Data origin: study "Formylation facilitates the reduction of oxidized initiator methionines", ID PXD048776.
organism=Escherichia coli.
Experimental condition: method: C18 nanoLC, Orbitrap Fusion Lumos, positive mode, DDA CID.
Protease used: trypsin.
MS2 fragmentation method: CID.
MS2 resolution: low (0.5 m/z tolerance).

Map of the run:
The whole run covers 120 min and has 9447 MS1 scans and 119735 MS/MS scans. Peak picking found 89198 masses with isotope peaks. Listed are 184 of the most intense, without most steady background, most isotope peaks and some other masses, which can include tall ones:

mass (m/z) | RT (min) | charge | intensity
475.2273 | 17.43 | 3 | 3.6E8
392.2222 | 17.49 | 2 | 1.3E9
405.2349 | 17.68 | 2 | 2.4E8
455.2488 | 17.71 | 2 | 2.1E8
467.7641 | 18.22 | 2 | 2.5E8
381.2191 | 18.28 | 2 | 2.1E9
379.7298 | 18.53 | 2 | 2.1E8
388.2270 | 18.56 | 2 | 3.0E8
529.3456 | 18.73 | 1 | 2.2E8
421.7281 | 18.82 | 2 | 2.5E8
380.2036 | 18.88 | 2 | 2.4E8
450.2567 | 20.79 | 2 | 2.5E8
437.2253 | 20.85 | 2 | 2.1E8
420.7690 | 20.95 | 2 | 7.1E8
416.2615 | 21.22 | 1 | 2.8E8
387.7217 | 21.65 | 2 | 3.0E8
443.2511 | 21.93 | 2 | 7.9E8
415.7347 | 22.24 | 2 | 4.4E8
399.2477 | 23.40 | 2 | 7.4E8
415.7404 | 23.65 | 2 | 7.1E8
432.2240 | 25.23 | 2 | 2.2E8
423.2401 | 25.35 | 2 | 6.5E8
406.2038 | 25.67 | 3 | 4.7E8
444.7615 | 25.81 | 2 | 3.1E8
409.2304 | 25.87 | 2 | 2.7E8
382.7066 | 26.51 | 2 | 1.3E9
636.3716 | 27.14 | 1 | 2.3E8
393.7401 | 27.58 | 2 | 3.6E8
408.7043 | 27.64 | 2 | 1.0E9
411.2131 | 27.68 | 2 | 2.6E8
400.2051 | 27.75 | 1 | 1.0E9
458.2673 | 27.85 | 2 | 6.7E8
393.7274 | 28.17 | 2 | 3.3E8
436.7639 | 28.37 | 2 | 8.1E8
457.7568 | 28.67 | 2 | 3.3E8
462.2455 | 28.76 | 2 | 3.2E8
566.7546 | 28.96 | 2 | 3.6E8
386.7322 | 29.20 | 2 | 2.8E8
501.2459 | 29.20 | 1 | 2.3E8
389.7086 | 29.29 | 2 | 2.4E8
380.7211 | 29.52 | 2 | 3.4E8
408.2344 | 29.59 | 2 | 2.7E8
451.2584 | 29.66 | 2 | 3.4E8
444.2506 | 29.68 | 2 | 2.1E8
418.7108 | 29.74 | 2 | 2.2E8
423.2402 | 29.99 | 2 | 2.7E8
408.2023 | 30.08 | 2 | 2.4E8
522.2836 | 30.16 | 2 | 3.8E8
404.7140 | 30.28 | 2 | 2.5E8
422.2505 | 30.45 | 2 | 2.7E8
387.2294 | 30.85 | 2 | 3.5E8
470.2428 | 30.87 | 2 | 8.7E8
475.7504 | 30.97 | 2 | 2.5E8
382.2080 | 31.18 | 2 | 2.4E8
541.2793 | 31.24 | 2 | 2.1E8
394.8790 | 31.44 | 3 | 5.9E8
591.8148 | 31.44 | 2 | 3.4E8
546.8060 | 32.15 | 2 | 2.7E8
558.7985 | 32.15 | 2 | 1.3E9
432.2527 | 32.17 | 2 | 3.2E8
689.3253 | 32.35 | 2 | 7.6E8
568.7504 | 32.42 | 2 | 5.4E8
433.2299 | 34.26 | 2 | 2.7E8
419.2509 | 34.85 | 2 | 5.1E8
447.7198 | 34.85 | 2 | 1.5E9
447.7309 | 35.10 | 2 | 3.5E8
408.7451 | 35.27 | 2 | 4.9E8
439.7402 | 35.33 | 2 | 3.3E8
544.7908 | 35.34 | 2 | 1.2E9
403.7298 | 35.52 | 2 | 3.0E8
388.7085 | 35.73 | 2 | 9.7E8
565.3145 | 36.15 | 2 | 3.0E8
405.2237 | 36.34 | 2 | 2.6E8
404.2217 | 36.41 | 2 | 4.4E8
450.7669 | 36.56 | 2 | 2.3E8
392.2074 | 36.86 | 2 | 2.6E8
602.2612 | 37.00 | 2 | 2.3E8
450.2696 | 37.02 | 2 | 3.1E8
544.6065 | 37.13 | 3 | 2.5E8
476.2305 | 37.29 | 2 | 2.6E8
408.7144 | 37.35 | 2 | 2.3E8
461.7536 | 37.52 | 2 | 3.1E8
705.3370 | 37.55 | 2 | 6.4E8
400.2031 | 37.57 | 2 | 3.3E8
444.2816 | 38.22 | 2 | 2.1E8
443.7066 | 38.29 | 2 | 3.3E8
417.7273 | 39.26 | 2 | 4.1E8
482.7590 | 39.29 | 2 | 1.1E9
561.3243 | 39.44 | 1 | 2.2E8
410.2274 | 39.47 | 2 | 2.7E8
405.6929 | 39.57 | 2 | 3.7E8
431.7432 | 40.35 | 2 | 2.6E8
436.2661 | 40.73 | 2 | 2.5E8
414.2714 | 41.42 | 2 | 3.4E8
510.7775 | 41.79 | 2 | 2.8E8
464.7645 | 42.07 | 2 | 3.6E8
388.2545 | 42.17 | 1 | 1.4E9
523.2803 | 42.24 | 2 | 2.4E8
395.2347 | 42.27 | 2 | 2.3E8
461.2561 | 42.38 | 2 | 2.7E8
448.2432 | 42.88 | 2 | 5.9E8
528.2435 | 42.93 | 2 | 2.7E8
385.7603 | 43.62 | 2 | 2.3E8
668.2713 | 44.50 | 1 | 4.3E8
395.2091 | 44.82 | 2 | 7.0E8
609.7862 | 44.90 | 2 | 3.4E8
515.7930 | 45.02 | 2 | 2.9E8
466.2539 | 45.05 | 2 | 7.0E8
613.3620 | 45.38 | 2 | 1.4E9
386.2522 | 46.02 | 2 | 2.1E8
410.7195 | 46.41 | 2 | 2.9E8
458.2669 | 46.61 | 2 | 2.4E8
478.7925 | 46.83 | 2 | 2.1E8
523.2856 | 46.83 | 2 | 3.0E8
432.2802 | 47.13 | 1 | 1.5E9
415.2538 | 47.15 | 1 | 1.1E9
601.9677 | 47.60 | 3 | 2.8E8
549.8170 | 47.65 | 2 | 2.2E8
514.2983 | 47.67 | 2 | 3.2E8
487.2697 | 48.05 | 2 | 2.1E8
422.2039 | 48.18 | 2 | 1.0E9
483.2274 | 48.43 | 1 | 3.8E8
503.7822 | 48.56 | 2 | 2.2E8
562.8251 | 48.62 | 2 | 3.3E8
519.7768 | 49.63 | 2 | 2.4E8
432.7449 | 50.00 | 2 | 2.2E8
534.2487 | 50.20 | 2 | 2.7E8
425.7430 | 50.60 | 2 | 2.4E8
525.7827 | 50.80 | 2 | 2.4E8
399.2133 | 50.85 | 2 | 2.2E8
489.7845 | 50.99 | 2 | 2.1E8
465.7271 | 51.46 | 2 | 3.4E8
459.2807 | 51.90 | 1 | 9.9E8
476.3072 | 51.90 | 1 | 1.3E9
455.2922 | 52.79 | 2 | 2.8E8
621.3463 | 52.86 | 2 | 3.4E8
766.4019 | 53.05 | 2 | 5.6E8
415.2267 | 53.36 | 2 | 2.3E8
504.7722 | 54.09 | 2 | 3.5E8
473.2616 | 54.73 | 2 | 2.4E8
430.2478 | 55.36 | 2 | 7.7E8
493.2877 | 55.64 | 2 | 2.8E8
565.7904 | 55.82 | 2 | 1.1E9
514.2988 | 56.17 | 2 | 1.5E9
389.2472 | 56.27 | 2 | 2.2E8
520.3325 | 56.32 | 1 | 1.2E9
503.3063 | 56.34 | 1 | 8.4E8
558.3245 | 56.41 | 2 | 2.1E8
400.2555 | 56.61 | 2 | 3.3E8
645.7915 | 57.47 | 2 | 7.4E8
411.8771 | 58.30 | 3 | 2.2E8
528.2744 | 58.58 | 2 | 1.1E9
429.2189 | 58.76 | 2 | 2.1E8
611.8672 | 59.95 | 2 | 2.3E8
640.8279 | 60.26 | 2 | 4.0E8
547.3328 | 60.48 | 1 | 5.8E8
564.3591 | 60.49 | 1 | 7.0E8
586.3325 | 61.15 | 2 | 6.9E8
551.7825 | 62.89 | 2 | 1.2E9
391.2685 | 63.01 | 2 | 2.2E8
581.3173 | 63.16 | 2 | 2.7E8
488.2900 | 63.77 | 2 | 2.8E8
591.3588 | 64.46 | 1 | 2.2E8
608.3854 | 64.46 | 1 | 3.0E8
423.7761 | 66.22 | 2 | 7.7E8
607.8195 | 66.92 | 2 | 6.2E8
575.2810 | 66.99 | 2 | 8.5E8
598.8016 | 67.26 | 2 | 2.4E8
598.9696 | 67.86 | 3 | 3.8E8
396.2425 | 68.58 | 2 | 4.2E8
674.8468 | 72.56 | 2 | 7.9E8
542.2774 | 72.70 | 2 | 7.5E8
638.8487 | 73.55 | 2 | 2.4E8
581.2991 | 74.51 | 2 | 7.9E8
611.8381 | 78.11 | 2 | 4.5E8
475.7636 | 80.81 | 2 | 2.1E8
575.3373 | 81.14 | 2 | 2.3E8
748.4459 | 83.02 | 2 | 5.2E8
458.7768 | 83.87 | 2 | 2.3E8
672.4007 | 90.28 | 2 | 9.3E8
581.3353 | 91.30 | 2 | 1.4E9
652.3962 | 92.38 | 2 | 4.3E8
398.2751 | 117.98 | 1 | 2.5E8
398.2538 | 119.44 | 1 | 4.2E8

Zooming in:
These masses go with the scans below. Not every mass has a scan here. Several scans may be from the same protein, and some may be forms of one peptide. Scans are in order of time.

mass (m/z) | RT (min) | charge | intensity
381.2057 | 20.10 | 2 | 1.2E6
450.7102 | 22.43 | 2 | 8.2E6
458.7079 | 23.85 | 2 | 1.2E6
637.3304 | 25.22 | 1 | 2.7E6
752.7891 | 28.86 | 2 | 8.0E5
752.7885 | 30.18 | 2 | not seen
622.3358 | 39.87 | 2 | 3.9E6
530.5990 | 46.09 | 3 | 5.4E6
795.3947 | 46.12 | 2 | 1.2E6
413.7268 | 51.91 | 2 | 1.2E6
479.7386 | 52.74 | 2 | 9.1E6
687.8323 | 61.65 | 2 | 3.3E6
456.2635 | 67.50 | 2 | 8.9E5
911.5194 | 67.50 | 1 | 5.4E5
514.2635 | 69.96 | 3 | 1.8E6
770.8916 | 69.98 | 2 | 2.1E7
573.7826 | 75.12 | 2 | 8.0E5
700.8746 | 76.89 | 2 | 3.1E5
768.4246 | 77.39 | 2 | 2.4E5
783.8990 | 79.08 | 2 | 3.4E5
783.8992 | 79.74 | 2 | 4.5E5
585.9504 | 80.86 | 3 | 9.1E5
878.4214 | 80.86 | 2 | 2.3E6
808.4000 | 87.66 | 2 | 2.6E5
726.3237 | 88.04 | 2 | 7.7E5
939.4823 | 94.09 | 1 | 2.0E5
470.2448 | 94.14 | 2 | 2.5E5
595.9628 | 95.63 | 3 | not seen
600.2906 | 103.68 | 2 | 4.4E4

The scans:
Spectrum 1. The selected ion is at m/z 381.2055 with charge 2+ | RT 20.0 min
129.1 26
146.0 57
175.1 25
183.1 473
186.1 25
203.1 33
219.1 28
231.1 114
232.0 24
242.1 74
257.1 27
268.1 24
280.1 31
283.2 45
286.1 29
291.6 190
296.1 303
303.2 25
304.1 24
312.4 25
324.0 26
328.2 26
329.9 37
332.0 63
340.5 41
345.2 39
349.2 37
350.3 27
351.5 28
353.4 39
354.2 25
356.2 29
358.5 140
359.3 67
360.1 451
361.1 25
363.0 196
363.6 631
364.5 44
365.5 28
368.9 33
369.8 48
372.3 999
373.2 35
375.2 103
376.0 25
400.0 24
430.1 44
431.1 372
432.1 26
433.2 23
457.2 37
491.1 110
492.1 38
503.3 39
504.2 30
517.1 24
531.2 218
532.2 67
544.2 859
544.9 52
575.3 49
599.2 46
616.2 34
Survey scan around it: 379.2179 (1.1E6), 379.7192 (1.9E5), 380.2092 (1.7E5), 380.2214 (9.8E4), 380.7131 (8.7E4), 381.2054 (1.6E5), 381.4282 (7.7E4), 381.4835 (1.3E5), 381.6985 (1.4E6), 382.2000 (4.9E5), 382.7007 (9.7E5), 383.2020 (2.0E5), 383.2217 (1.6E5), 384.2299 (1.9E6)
Peak annotations: no ion series assigned
Match: no peptide assigned

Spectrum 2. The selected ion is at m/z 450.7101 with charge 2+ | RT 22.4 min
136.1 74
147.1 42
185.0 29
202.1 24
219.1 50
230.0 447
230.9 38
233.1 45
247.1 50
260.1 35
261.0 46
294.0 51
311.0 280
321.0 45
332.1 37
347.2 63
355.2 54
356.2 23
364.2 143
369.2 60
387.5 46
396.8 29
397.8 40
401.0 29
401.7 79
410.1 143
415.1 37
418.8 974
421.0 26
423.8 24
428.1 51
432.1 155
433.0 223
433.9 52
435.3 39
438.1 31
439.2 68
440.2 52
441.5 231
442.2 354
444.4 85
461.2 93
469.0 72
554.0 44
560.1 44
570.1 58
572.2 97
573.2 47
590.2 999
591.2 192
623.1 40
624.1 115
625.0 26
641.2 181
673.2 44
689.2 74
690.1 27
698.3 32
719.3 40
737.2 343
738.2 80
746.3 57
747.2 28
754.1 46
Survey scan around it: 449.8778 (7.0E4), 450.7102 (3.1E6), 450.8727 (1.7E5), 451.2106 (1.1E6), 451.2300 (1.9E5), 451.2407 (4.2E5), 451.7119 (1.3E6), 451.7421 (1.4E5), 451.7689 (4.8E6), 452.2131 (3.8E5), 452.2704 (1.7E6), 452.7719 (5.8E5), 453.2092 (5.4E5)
Peak annotations: 147.1 is y1, 260.1 is y2, 311.0 is b2, 347.2 is y3, 441.5 is p-H2O++, 461.2 is y4, 572.2 is y5-H2O, 590.2 is y5, 591.2 is y5 M+1, 623.1 is b5-H2O, 624.1 is b5-NH3, 625.0 is b5-NH3 M+1, 641.2 is b5, 719.3 is y6-H2O, 737.2 is y6, 738.2 is y6 M+1
Match: YM(+15.99)ENSLK
Certainty: 99%

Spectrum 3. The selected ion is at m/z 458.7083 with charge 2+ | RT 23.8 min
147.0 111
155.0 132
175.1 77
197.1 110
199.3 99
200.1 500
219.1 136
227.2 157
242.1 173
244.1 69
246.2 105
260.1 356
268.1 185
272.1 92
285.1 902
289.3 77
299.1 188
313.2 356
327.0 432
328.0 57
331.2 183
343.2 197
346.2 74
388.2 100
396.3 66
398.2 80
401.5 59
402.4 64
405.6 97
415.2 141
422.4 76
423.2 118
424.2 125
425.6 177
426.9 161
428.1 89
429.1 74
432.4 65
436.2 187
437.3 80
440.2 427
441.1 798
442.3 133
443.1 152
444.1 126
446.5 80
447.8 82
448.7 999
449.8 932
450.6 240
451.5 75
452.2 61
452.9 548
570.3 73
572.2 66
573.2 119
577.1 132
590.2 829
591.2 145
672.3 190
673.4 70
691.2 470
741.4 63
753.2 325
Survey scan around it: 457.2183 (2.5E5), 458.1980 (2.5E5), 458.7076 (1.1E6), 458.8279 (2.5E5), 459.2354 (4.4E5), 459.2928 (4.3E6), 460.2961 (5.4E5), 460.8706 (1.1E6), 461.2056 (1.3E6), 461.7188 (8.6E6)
Compared with scan 2, the neutral mass is about 16.00 Da heavier. Recurring here: that scan's y1, y2 and y5. Shifted by that mass: scan 2's b2 to 327.0, y6 to 753.2.
Peak annotations: 147.0 is y1, 242.1 is y2-H2O, 260.1 is y2, 299.1 is a2, 327.0 is b2, 443.1 is y4-H2O, 572.2 is y5-H2O, 573.2 is y5-NH3, 590.2 is y5, 591.2 is y5 M+1, 753.2 is y6
Match: YM(+31.99)ENSLK
Certainty: 85%

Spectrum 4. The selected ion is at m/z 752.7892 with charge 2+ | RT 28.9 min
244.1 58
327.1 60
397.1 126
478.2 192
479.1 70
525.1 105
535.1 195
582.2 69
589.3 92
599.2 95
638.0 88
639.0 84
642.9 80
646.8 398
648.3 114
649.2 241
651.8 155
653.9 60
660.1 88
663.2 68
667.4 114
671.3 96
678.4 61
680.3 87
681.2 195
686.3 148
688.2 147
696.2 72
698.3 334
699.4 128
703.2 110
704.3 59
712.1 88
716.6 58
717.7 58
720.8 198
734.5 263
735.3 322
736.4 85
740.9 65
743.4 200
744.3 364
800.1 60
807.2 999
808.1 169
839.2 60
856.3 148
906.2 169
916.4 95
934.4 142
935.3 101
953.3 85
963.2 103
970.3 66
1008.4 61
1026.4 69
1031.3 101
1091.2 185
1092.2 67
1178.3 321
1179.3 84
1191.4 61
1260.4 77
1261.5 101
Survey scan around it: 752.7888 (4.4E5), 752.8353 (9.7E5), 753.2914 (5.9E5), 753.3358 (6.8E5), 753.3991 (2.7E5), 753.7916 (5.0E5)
Peak annotations: 327.1 is b2, 397.1 is y3, 525.1 is y4, 589.3 is b4, 671.3 is y10++ or y5-NH3, 688.2 is y5, 703.2 is b5, 704.3 is b5 M+1, 800.1 is b6-NH3, 916.4 is y7, 963.2 is b7-NH3, 1031.3 is y8, 1091.2 is b8-NH3, 1092.2 is b8-NH3 M+1, 1178.3 is y9, 1179.3 is y9 M+1
Match: YM(+31.99)M(+15.99)DNNYQYSK
Certainty: 90%

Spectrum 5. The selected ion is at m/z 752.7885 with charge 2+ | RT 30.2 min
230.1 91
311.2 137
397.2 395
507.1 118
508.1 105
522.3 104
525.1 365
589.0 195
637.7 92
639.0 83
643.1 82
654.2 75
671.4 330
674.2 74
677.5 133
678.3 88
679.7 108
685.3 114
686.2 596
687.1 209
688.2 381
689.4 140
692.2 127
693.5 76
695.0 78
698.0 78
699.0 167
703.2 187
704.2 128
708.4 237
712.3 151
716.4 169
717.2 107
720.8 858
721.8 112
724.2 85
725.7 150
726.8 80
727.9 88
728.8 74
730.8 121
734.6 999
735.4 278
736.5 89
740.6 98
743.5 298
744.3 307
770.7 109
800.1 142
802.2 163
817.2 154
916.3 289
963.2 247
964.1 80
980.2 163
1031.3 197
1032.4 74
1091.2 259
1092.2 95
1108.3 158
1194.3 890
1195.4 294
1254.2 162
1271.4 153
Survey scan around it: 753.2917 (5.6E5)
The same precursor as scan 4. A modification may sit on another residue here, which would move the fragments between the two sites. Recurring here: scan 4's b4, b5, y3, y4, y5, y7 and y8.
Peak annotations: 397.2 is y3, 507.1 is y4-H2O or y8-H2O++, 525.1 is y4, 589.0 is b4, 671.4 is y10++, 688.2 is y5, 689.4 is y5 M+1, 703.2 is b5, 743.5 is p-H2O++, 800.1 is b6-NH3, 802.2 is y6, 817.2 is b6, 916.3 is y7, 963.2 is b7-NH3, 964.1 is b7-NH3 M+1, 980.2 is b7, 1031.3 is y8, 1032.4 is y8 M+1, 1091.2 is b8-NH3, 1092.2 is b8-NH3 M+1, 1108.3 is b8, 1194.3 is y9, 1195.4 is y9 M+1, 1254.2 is b9-NH3, 1271.4 is b9
Match: YM(+15.99)M(+31.99)DNNYQYSK
Certainty: 90%

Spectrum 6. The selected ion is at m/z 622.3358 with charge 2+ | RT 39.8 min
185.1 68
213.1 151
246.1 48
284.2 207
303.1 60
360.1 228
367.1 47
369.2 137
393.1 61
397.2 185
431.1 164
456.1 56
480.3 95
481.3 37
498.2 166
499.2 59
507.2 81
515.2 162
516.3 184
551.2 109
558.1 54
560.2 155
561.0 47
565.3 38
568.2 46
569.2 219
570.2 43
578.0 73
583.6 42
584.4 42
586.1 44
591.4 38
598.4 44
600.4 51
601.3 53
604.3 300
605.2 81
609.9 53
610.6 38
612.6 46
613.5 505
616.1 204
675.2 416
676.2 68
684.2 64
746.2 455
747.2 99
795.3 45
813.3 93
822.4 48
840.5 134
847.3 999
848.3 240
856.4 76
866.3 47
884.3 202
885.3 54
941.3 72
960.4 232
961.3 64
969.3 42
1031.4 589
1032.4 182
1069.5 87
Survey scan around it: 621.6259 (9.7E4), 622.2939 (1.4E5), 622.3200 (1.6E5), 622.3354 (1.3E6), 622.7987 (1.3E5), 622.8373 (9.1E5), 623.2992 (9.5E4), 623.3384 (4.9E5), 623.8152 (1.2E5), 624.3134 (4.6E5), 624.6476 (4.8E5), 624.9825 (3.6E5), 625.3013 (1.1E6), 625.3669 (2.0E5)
Peak annotations: 185.1 is a2, 213.1 is b2, 284.2 is b3, 303.1 is y2, 360.1 is y3, 369.2 is a4, 397.2 is b4, 431.1 is y4, 480.3 is b5-H2O, 481.3 is b5-H2O M+1, 498.2 is b5, 499.2 is b5 M+1, 507.2 is y10-H2O++, 516.3 is y10++, 551.2 is b6-H2O, 560.2 is y5, 569.2 is b6, 570.2 is b6 M+1, 613.5 is p-H2O++, 675.2 is y6, 676.2 is y6 M+1, 684.2 is b7, 746.2 is y7, 747.2 is y7 M+1, 795.3 is b8-H2O, 813.3 is b8, 847.3 is y8, 848.3 is y8 M+1, 856.4 is a9, 866.3 is b9-H2O, 884.3 is b9, 885.3 is b9 M+1, 941.3 is b10, 960.4 is y9, 961.3 is y9 M+1, 1031.4 is y10, 1032.4 is y10 M+1, 1069.5 is b11
Match: IVAITADEAGQR
Certainty: 99%

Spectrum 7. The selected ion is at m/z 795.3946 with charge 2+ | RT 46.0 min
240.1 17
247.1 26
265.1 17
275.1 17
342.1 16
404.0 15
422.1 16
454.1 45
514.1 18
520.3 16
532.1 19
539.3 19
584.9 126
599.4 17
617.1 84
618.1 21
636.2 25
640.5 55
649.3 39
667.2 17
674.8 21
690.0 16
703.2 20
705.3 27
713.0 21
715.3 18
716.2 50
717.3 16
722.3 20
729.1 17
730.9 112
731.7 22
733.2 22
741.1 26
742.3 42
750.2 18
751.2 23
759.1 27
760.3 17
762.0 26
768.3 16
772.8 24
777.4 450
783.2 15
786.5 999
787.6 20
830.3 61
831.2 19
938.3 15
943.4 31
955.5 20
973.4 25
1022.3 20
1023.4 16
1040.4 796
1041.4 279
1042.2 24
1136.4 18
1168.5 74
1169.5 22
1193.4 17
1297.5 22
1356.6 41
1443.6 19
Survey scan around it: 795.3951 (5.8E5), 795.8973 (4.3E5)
Peak annotations: 454.1 is y4, 584.9 is y10++, 617.1 is y5, 618.1 is y5 M+1, 649.3 is y11++, 716.2 is y6, 717.3 is y6 M+1, 730.9 is y12++, 742.3 is b6-H2O, 786.5 is p-H2O++, 830.3 is y7, 831.2 is y7 M+1, 943.4 is y8, 955.5 is b8-H2O, 973.4 is b8, 1040.4 is y9, 1041.4 is y9 M+1, 1168.5 is y10, 1169.5 is y10 M+1, 1193.4 is b10, 1297.5 is y11, 1356.6 is b11
Match: EYEKPLNVYGYSK
Certainty: 99%

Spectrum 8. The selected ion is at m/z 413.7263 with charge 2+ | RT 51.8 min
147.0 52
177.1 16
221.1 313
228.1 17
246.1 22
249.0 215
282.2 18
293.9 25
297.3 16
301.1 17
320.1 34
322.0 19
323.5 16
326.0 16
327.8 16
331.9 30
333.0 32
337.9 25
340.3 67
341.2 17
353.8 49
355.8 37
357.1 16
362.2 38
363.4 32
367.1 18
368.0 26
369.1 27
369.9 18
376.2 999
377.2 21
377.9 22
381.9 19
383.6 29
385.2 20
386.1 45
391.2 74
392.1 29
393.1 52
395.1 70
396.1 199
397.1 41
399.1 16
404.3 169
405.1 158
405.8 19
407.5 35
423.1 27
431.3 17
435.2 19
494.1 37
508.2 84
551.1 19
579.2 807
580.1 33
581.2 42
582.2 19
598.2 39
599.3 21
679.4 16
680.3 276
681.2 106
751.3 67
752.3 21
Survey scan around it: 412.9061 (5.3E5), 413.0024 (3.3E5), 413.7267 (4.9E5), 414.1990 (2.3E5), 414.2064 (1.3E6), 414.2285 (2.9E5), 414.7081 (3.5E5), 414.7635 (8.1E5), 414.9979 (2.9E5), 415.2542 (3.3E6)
Peak annotations: 147.0 is y2, 246.1 is y3, 333.0 is y4, 376.2 is b7++, 386.1 is y5-H2O, 395.1 is a3, 423.1 is b3, 494.1 is b4, 581.2 is b5, 582.2 is b5 M+1, 680.3 is b6, 681.2 is b6 M+1, 751.3 is b7, 752.3 is b7 M+1
Match: KFFASVAG
Certainty: 99%

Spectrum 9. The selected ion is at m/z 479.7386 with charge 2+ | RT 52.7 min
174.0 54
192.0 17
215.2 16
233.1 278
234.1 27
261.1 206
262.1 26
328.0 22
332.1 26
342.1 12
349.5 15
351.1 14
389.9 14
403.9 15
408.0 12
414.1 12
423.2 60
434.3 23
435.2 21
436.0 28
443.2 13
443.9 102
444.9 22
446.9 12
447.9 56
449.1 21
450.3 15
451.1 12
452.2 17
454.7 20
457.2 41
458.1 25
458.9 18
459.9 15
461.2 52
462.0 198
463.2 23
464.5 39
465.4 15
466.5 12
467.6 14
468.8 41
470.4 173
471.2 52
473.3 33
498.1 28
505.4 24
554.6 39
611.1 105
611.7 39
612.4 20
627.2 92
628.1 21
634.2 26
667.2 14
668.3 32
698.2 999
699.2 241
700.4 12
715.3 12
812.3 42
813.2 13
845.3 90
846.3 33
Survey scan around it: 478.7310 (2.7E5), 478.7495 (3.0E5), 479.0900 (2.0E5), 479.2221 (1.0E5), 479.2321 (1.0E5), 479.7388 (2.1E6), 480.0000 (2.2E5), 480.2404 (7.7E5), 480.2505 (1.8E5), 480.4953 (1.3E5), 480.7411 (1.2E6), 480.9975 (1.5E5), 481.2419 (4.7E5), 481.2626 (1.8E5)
Peak annotations: 233.1 is a2, 261.1 is b2, 332.1 is b3, 423.2 is y7++, 461.2 is b4, 470.4 is p-H2O++, 498.1 is y4, 627.2 is y5, 628.1 is y5 M+1, 698.2 is y6, 699.2 is y6 M+1, 812.3 is b7, 813.2 is b7 M+1, 845.3 is y7, 846.3 is y7 M+1
Match: LFAEM(+15.99)GFK
Certainty: 99%

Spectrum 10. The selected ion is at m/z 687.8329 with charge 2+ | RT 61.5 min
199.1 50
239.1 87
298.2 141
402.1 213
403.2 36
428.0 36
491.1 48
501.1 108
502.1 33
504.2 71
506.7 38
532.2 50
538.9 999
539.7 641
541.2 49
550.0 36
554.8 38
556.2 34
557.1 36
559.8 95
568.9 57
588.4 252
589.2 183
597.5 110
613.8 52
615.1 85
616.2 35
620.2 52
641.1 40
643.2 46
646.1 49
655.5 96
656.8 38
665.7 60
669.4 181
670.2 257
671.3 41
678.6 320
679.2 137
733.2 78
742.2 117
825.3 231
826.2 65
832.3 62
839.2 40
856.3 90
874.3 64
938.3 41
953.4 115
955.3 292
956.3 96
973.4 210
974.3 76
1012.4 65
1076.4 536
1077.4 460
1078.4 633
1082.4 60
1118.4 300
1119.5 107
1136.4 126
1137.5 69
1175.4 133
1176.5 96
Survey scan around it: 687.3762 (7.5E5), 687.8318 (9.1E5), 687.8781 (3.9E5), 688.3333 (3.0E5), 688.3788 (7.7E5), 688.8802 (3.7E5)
Against scan 7, the neutral mass is about 215.12 Da lighter. Recurring here: scan 7's b8. Moved by the same mass: that scan's y4 to 239.1 (y2 here), y5 to 402.1 (y3 here), y6 to 501.1 (y4 here), y7 to 615.1 (y5 here), y9 to 825.3 (y7 here).
Peak annotations: 239.1 is y2, 402.1 is y3, 403.2 is y3 M+1, 501.1 is y4, 502.1 is y4 M+1, 532.2 is b4-H2O, 550.0 is b4, 597.5 is b10++, 615.1 is y5, 616.2 is y5 M+1, 678.6 is p-H2O++, 742.2 is b6-H2O, 825.3 is y7, 826.2 is y7 M+1, 856.3 is b7-H2O, 874.3 is b7, 953.4 is y8, 955.3 is b8-H2O, 956.3 is b8-H2O M+1, 973.4 is b8, 974.3 is b8 M+1, 1082.4 is y9, 1118.4 is b9-H2O, 1136.4 is b9, 1137.5 is b9 M+1, 1175.4 is b10-H2O
Match: EYEKPLNVYGY
Certainty: 99%

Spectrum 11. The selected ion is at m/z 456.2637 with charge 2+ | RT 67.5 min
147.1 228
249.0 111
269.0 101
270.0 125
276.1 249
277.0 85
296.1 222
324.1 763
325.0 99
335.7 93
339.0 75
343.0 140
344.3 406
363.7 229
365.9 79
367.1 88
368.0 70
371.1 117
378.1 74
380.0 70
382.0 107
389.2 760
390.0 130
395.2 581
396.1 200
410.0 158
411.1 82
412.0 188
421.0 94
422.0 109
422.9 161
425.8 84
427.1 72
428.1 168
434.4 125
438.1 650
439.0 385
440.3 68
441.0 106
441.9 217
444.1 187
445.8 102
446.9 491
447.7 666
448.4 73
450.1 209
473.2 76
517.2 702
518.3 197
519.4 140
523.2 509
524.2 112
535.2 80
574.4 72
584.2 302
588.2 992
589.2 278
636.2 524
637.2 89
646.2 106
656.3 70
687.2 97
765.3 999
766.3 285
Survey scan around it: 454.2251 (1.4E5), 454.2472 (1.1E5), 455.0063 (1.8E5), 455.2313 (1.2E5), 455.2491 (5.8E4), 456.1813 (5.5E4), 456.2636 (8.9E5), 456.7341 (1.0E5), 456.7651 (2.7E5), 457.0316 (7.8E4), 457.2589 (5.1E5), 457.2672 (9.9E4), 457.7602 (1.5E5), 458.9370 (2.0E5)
Peak annotations: 147.1 is y1, 276.1 is y2, 296.1 is a3, 324.1 is b3, 344.3 is y6++, 371.1 is y3-H2O, 378.1 is b4-NH3, 389.2 is y3, 390.0 is y3 M+1, 395.2 is b4, 396.1 is b4 M+1, 447.7 is p-H2O++, 517.2 is y4, 518.3 is y4 M+1, 523.2 is b5, 524.2 is b5 M+1, 588.2 is y5, 589.2 is y5 M+1, 636.2 is b6, 637.2 is b6 M+1, 687.2 is y6, 765.3 is b7, 766.3 is b7 M+1
Match: (-17.03)-QLVAQLEK
Certainty: 99%

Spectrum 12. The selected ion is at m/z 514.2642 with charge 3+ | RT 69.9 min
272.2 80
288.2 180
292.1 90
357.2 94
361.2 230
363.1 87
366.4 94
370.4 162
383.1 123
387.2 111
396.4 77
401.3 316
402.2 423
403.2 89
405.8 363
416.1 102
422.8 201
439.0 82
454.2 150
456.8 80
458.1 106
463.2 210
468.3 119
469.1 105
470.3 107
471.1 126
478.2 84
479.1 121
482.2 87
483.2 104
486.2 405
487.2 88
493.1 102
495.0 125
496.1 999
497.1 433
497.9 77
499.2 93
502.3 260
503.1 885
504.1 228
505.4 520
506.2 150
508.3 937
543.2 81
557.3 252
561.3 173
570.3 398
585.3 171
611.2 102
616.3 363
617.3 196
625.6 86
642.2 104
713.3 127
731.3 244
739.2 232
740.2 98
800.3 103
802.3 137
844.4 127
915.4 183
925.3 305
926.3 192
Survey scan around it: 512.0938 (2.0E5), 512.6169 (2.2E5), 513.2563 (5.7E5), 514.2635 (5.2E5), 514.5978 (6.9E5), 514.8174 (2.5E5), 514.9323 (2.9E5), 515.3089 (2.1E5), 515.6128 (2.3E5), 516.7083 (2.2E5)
Peak annotations: 288.2 is y2, 292.1 is b2, 363.1 is b3, 370.4 is b6++, 396.4 is b7-H2O++, 402.2 is y3, 403.2 is y3 M+1, 405.8 is b7++, 463.2 is b8++, 486.2 is y4-NH3, 487.2 is y4-NH3 M+1, 493.1 is b4-NH3, 503.1 is y4, 504.1 is y4 M+1, 508.3 is p-H2O+++, 570.3 is b10++, 611.2 is b5, 616.3 is y5, 731.3 is y6, 739.2 is b6, 740.2 is b6 M+1, 802.3 is y7, 925.3 is b8, 926.3 is b8 M+1
Match: YQAFTQADLTNLR
Certainty: 99%

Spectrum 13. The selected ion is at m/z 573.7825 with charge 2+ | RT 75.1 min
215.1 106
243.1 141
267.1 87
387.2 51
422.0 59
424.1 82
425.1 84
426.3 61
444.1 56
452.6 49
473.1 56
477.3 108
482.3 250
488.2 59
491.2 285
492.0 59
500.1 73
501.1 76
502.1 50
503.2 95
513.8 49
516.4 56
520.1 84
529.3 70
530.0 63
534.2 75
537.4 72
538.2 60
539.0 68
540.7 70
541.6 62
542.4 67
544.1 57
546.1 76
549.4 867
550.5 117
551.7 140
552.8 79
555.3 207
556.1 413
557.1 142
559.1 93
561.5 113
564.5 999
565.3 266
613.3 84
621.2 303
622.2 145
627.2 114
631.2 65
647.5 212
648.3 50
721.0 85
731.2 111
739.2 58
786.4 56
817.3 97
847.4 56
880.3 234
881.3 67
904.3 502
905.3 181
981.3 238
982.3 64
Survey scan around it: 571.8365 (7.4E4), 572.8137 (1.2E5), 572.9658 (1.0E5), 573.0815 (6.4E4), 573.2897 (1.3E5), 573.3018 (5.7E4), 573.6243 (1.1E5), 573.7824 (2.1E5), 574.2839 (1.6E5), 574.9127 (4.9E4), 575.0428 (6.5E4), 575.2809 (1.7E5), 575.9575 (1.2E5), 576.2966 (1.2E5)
Peak annotations: 215.1 is a2, 243.1 is b2, 267.1 is y2, 491.2 is b8++, 503.2 is y4, 564.5 is p-H2O++, 627.2 is b5-NH3, 631.2 is y5, 817.3 is y6, 880.3 is b7, 881.3 is b7 M+1, 904.3 is y7, 905.3 is y7 M+1, 981.3 is b8, 982.3 is b8 M+1
Match: LESWQHVTF
Certainty: 99%

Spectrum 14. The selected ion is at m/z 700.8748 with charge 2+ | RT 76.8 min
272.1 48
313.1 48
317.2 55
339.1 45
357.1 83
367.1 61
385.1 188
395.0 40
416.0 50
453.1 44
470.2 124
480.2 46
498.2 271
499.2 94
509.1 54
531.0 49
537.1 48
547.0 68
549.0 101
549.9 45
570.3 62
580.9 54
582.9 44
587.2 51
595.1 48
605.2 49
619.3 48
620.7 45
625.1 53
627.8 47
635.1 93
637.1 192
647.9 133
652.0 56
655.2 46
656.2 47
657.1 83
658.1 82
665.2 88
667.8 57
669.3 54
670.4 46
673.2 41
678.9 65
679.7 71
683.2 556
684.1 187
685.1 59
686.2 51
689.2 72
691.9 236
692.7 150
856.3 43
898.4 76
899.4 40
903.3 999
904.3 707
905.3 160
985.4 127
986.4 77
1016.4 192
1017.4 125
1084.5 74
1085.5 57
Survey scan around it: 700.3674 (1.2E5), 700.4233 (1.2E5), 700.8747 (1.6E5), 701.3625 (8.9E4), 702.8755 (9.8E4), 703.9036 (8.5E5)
Peak annotations: 317.2 is y3, 357.1 is a4, 385.1 is b4, 470.2 is a5, 480.2 is b5-H2O, 498.2 is b5, 499.2 is b5 M+1, 691.9 is p-H2O++, 903.3 is y8, 904.3 is y8 M+1, 1016.4 is y9, 1017.4 is y9 M+1, 1084.5 is b10, 1085.5 is b10 M+1
Match: LDGVIP(+15.99)GWTEGLK
Certainty: 45%
Other possibilities: LDGVIPGW(+15.99)TEGLK (prob. 45%)
The site of the modification is ambiguous.

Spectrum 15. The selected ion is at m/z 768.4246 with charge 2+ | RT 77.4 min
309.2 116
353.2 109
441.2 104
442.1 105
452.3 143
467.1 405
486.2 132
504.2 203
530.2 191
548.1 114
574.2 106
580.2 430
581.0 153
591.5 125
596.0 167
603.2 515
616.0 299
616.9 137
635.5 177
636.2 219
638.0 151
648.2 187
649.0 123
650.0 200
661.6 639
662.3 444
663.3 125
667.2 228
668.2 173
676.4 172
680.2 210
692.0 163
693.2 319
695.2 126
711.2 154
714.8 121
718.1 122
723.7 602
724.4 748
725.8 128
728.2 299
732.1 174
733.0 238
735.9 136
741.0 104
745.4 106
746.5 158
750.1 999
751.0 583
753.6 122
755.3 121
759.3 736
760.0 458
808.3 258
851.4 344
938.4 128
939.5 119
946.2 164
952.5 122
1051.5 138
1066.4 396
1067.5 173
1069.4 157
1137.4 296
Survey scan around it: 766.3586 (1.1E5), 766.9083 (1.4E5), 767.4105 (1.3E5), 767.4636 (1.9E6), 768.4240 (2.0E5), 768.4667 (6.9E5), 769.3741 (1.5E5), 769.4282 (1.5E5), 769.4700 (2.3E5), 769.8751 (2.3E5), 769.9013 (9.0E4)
Peak annotations: 442.1 is a5, 452.3 is b5-H2O, 467.1 is y3, 580.2 is y4, 667.2 is b7-H2O, 676.4 is y12++, 693.2 is y5, 755.3 is b8-NH3, 759.3 is p-H2O++, 851.4 is y7, 938.4 is b10-H2O, 952.5 is y8, 1051.5 is b11-H2O, 1066.4 is y9, 1067.5 is y9 M+1, 1069.4 is b11, 1137.4 is y10
Match: LATLANTSALLYER
Certainty: 99%

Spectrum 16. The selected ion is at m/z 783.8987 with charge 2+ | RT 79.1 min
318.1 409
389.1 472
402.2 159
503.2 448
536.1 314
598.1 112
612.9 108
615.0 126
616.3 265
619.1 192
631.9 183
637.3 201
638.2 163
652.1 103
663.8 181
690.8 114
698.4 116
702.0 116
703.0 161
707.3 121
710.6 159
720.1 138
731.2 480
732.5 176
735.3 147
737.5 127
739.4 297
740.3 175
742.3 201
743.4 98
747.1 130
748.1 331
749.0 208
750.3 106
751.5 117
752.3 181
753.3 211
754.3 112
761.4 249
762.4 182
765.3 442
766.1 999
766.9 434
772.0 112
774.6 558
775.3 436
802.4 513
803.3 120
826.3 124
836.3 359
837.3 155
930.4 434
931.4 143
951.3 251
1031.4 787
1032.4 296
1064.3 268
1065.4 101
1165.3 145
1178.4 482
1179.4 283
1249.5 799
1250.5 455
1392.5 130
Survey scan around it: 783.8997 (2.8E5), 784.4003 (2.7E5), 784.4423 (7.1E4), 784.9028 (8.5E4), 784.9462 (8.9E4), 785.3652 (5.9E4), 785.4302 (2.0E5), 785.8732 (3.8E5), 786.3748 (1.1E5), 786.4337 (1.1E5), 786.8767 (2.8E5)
Against scan 12, this peptide measures about 26.01 Da heavier. Recurring here: that scan's y3, y4, y5, y6 and y7. Shifted by that mass: that scan's b2 to 318.1, b3 to 389.1, b5 to 637.3, b6 to 765.3, b8 to 951.3.
Peak annotations: 318.1 is b2, 389.1 is b3, 402.2 is y3, 503.2 is y4, 536.1 is b4, 616.3 is y5, 619.1 is b5-H2O, 637.3 is b5, 731.2 is y6, 765.3 is b6, 774.6 is p-H2O++, 802.4 is y7, 803.3 is y7 M+1, 836.3 is b7, 837.3 is b7 M+1, 930.4 is y8, 931.4 is y8 M+1, 951.3 is b8, 1031.4 is y9, 1032.4 is y9 M+1, 1064.3 is b9, 1065.4 is b9 M+1, 1178.4 is y10, 1179.4 is y10 M+1, 1249.5 is y11, 1250.5 is y11 M+1, 1392.5 is b12
Match: (+26.02)-YQAFTQADLTNLR
Certainty: 85%

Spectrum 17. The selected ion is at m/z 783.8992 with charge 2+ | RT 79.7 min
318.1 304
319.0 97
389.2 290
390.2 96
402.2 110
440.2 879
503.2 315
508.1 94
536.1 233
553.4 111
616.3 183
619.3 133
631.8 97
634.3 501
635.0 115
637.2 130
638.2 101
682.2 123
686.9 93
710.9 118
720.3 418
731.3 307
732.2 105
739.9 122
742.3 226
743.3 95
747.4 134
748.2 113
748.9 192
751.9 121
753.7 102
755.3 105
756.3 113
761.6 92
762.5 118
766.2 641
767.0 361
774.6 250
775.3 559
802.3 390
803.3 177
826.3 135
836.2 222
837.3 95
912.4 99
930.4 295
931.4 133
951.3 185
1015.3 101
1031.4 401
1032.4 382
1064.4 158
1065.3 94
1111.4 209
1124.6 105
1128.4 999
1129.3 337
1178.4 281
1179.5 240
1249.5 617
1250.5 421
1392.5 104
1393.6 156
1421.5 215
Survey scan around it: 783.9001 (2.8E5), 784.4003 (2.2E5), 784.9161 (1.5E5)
Same precursor as scan 16. The peaks in common include scan 16's y4, y5, y6, y7, y8, y9, y10 and y11.
Peak annotations: 318.1 is b2, 389.2 is b3, 390.2 is b3 M+1, 402.2 is y3, 503.2 is y4, 508.1 is a4, 536.1 is b4, 616.3 is y5, 619.3 is b5-H2O, 637.2 is b5, 731.3 is y6, 732.2 is y6 M+1, 802.3 is y7, 803.3 is y7 M+1, 836.2 is b7, 837.3 is b7 M+1, 930.4 is y8, 931.4 is y8 M+1, 951.3 is b8, 1031.4 is y9, 1064.4 is b9, 1065.3 is b9 M+1, 1178.4 is y10, 1179.5 is y10 M+1, 1249.5 is y11, 1250.5 is y11 M+1, 1392.5 is b12
Match: (+26.02)-YQAFTQADLTNLR
Certainty: 85%

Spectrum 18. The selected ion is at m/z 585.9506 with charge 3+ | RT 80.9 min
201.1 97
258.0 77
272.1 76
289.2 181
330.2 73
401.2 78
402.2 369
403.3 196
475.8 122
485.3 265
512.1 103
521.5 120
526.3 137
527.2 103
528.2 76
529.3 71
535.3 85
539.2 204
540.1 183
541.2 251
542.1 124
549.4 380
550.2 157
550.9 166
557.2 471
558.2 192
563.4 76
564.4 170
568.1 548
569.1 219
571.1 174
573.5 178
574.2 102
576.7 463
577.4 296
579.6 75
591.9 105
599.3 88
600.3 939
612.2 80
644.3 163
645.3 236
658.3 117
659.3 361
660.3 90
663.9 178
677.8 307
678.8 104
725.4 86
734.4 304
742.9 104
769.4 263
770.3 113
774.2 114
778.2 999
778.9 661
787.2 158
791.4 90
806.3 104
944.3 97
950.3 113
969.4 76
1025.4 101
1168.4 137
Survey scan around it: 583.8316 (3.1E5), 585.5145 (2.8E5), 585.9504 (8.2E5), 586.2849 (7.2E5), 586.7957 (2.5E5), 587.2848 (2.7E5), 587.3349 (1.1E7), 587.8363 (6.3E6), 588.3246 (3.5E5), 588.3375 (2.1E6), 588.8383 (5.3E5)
Peak annotations: 201.1 is b2, 289.2 is y2, 401.2 is b4, 402.2 is y3, 475.8 is b9++, 485.3 is y7++, 539.2 is b6-H2O, 549.4 is b10++, 557.2 is b6, 558.2 is b6 M+1, 600.3 is y9++, 658.3 is b7, 659.3 is y5, 660.3 is y5 M+1, 677.8 is b12++, 725.4 is b13-H2O++, 734.4 is b13++, 742.9 is y12++, 769.4 is y13-H2O++ or b8-H2O, 778.2 is y13++, 787.2 is b8, 791.4 is b14++, 806.3 is y6, 950.3 is b9, 969.4 is y7, 1168.4 is b11
Match: TVAEGVTEYM(+15.99)AWLNR
Certainty: 99%

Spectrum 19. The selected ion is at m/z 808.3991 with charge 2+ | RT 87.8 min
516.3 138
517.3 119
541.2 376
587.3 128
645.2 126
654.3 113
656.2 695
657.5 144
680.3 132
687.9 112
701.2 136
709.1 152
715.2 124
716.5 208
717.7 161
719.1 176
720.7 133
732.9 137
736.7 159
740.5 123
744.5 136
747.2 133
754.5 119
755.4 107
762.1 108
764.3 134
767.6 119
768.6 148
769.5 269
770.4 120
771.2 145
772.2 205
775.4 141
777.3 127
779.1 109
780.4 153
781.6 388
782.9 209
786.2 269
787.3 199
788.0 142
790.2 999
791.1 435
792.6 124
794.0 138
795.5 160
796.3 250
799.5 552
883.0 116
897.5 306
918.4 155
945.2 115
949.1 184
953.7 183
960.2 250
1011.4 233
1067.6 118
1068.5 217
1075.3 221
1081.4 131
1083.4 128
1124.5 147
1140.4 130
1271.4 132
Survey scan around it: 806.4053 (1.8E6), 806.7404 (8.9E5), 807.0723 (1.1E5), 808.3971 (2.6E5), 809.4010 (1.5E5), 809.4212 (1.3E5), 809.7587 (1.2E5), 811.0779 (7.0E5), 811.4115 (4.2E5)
Peak annotations: 541.2 is y5, 656.2 is y6, 701.2 is b6-H2O, 719.1 is b6, 769.5 is y7, 770.4 is y7 M+1, 799.5 is p-H2O++, 897.5 is y8, 960.2 is b8, 1075.3 is b9, 1083.4 is y9, 1140.4 is y10, 1271.4 is b11
Match: ASDW(+15.99)GWQIDPVGLR
Certainty: 60%
Other possibilities: ASDWGW(+15.99)QIDPVGLR (prob. 5%)
The site of the modification is ambiguous.

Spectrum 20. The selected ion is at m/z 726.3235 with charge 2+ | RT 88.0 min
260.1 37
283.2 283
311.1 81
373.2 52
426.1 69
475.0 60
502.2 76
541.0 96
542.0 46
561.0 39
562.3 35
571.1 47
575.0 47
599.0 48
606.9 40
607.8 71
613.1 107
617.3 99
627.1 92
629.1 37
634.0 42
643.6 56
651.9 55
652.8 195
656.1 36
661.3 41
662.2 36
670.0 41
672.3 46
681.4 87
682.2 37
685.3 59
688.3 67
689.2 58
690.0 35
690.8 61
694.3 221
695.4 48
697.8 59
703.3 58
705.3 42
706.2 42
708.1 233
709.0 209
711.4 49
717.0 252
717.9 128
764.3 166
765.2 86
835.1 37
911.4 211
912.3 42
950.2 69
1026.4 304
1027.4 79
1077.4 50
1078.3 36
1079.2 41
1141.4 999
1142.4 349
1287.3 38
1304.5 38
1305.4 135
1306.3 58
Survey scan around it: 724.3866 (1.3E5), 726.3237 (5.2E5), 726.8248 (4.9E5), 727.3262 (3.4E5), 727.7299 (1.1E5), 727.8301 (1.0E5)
Peak annotations: 260.1 is y2, 283.2 is a2, 311.1 is b2, 373.2 is y3, 426.1 is b3, 502.2 is y4, 541.0 is b4, 542.0 is b4 M+1, 571.1 is y9++, 617.3 is y5, 652.8 is y10++, 670.0 is b5-H2O, 717.0 is p-H2O++, 764.3 is y6, 765.2 is y6 M+1, 835.1 is b6, 911.4 is y7, 912.3 is y7 M+1, 950.2 is b7, 1026.4 is y8, 1027.4 is y8 M+1, 1079.2 is b8, 1141.4 is y9, 1142.4 is y9 M+1, 1304.5 is y10, 1305.4 is b10, 1306.3 is b10 M+1
Match: FYDDM(+15.99)FDELLK
Certainty: 99%

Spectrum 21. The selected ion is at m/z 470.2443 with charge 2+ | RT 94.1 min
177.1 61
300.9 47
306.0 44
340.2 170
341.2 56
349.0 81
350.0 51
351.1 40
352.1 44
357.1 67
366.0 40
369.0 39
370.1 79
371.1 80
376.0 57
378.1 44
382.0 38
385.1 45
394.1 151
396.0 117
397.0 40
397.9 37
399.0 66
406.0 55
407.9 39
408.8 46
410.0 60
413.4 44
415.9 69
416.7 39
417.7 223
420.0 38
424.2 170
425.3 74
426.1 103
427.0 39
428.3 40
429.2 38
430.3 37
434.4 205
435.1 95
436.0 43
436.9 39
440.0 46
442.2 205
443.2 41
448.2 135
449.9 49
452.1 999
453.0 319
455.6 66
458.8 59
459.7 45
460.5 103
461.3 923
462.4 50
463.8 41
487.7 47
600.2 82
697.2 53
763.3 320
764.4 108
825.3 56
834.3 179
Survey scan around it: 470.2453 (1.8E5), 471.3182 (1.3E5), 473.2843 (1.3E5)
Peak annotations: 177.1 is y2, 340.2 is y3 or b3, 435.1 is y4-H2O, 461.3 is p-H2O++, 600.2 is y5 or b5, 697.2 is y6, 763.3 is b6, 764.4 is b6 M+1, 834.3 is b7
Match: EIPFLYAS
Certainty: 98%

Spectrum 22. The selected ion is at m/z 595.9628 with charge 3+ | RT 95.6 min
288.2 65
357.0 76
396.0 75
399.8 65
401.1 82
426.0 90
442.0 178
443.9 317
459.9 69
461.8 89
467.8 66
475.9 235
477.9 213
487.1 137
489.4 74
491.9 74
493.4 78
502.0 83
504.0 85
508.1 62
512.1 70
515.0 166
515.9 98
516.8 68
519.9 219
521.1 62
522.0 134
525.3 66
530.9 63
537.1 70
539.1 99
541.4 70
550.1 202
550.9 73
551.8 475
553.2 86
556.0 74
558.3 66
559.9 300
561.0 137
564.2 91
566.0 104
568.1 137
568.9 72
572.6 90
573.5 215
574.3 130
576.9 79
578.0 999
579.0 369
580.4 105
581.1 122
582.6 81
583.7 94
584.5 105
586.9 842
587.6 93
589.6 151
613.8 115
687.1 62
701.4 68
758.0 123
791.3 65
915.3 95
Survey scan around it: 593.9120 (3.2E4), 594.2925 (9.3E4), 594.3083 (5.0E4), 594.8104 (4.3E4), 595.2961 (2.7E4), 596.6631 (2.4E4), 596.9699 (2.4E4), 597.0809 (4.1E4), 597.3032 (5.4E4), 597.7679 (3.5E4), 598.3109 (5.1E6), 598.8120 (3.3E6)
Peak annotations: 401.1 is b7++, 493.4 is y8++, 515.0 is b9++, 550.1 is y9++ or b10++, 573.5 is b5, 915.3 is b8
Match: FVNLVDLNIADYM(+15.99)DK
Certainty: 90%

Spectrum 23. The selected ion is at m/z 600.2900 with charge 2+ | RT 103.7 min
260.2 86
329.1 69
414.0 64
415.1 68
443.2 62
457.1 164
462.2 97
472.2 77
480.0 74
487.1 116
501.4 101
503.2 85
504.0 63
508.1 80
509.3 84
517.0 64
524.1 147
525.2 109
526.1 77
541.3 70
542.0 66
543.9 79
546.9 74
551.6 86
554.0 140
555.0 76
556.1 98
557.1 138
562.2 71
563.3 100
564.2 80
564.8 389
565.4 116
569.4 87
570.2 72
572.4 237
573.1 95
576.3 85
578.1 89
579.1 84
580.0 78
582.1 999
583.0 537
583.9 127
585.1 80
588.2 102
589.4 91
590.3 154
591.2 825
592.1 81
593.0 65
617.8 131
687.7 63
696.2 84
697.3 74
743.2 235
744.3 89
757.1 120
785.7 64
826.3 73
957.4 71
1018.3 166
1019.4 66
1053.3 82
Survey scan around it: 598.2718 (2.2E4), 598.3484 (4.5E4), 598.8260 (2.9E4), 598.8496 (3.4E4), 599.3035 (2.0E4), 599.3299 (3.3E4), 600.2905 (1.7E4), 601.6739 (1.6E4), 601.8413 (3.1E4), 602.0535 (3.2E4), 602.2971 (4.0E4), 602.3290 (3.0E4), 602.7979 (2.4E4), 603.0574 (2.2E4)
Peak annotations: 329.1 is y2, 415.1 is a4, 443.2 is b4, 457.1 is y4, 557.1 is b5, 591.2 is p-H2O++, 743.2 is b6, 744.3 is b6 M+1, 757.1 is y6, 1018.3 is b9, 1019.4 is b9 M+1
Match: LTDINWAGFY
Certainty: 55%

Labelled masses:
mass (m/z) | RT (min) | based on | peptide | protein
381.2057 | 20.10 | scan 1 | not assigned | -
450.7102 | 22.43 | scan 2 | YM(+15.99)ENSLK | fkpA
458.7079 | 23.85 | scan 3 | YM(+31.99)ENSLK | fkpA
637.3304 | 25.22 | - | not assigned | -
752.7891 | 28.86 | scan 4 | YM(+31.99)M(+15.99)DNNYQYSK | hldD
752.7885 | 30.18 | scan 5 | YM(+15.99)M(+31.99)DNNYQYSK | hldD
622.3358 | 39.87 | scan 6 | IVAITADEAGQR | rluC
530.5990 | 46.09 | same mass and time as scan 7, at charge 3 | EYEKPLNVYGYSK | hldD
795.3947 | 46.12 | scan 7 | EYEKPLNVYGYSK | hldD
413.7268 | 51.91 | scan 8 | KFFASVAG | msrC
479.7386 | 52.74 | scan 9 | LFAEM(+15.99)GFK | bglA
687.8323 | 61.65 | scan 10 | EYEKPLNVYGY | hldD
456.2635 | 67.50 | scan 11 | (-17.03)-QLVAQLEK | msrC
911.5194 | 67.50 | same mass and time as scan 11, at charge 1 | (-17.03)-QLVAQLEK | msrC
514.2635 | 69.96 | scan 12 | YQAFTQADLTNLR | hldD
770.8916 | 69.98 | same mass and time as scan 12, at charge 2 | YQAFTQADLTNLR | hldD
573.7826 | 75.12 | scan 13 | LESWQHVTF | yjaG
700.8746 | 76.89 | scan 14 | LDGVIP(+15.99)GWTEGLK (site uncertain) | fkpA
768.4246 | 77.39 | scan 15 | LATLANTSALLYER | msrC
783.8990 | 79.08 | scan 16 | (+26.02)-YQAFTQADLTNLR | hldD
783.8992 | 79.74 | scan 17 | (+26.02)-YQAFTQADLTNLR | hldD
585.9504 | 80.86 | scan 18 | TVAEGVTEYM(+15.99)AWLNR | hldD
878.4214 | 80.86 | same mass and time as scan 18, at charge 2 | TVAEGVTEYM(+15.99)AWLNR | hldD
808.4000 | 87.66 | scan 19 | ASDW(+15.99)GWQIDPVGLR (uncertain) | bglA, if the peptide is right
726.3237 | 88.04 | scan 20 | FYDDM(+15.99)FDELLK | bglA
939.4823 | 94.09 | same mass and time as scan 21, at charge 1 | EIPFLYAS | hldD
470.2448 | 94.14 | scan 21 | EIPFLYAS | hldD
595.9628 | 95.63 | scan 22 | FVNLVDLNIADYM(+15.99)DK | hldD
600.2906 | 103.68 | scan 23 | LTDINWAGFY (uncertain) | msrC, if the peptide is right

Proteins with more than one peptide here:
- Scans 2, 3 and 14: 2 peptides of FKBP-type peptidyl-prolyl cis-trans isomerase FkpA (fkpA, P65765). These scans cover residues 59-65 and 195-207 of its 270 residues.
- Scans 4, 5, 7, 10, 12, 16, 17, 18, 21 and 22: 7 peptides of ADP-L-glycero-D-manno-heptose-6-epimerase (hldD, P67911). These scans cover residues 39-53, 88-98, 108-115, 132-144, 272-284 and 294-308 of its 310 residues.
- Scans 8, 11 and 15: 3 peptides of Free methionine-R-sulfoxide reductase (msrC, P76270). These scans cover residues 25-38, 142-149 and 158-165 of its 165 residues. Scan 23 may belong here too.
- Scans 9 and 20: 2 peptides of 6-phospho-beta-glucosidase BglA (bglA, Q46829). These scans cover residues 79-86 and 113-123 of its 479 residues. Scan 19 may belong here too.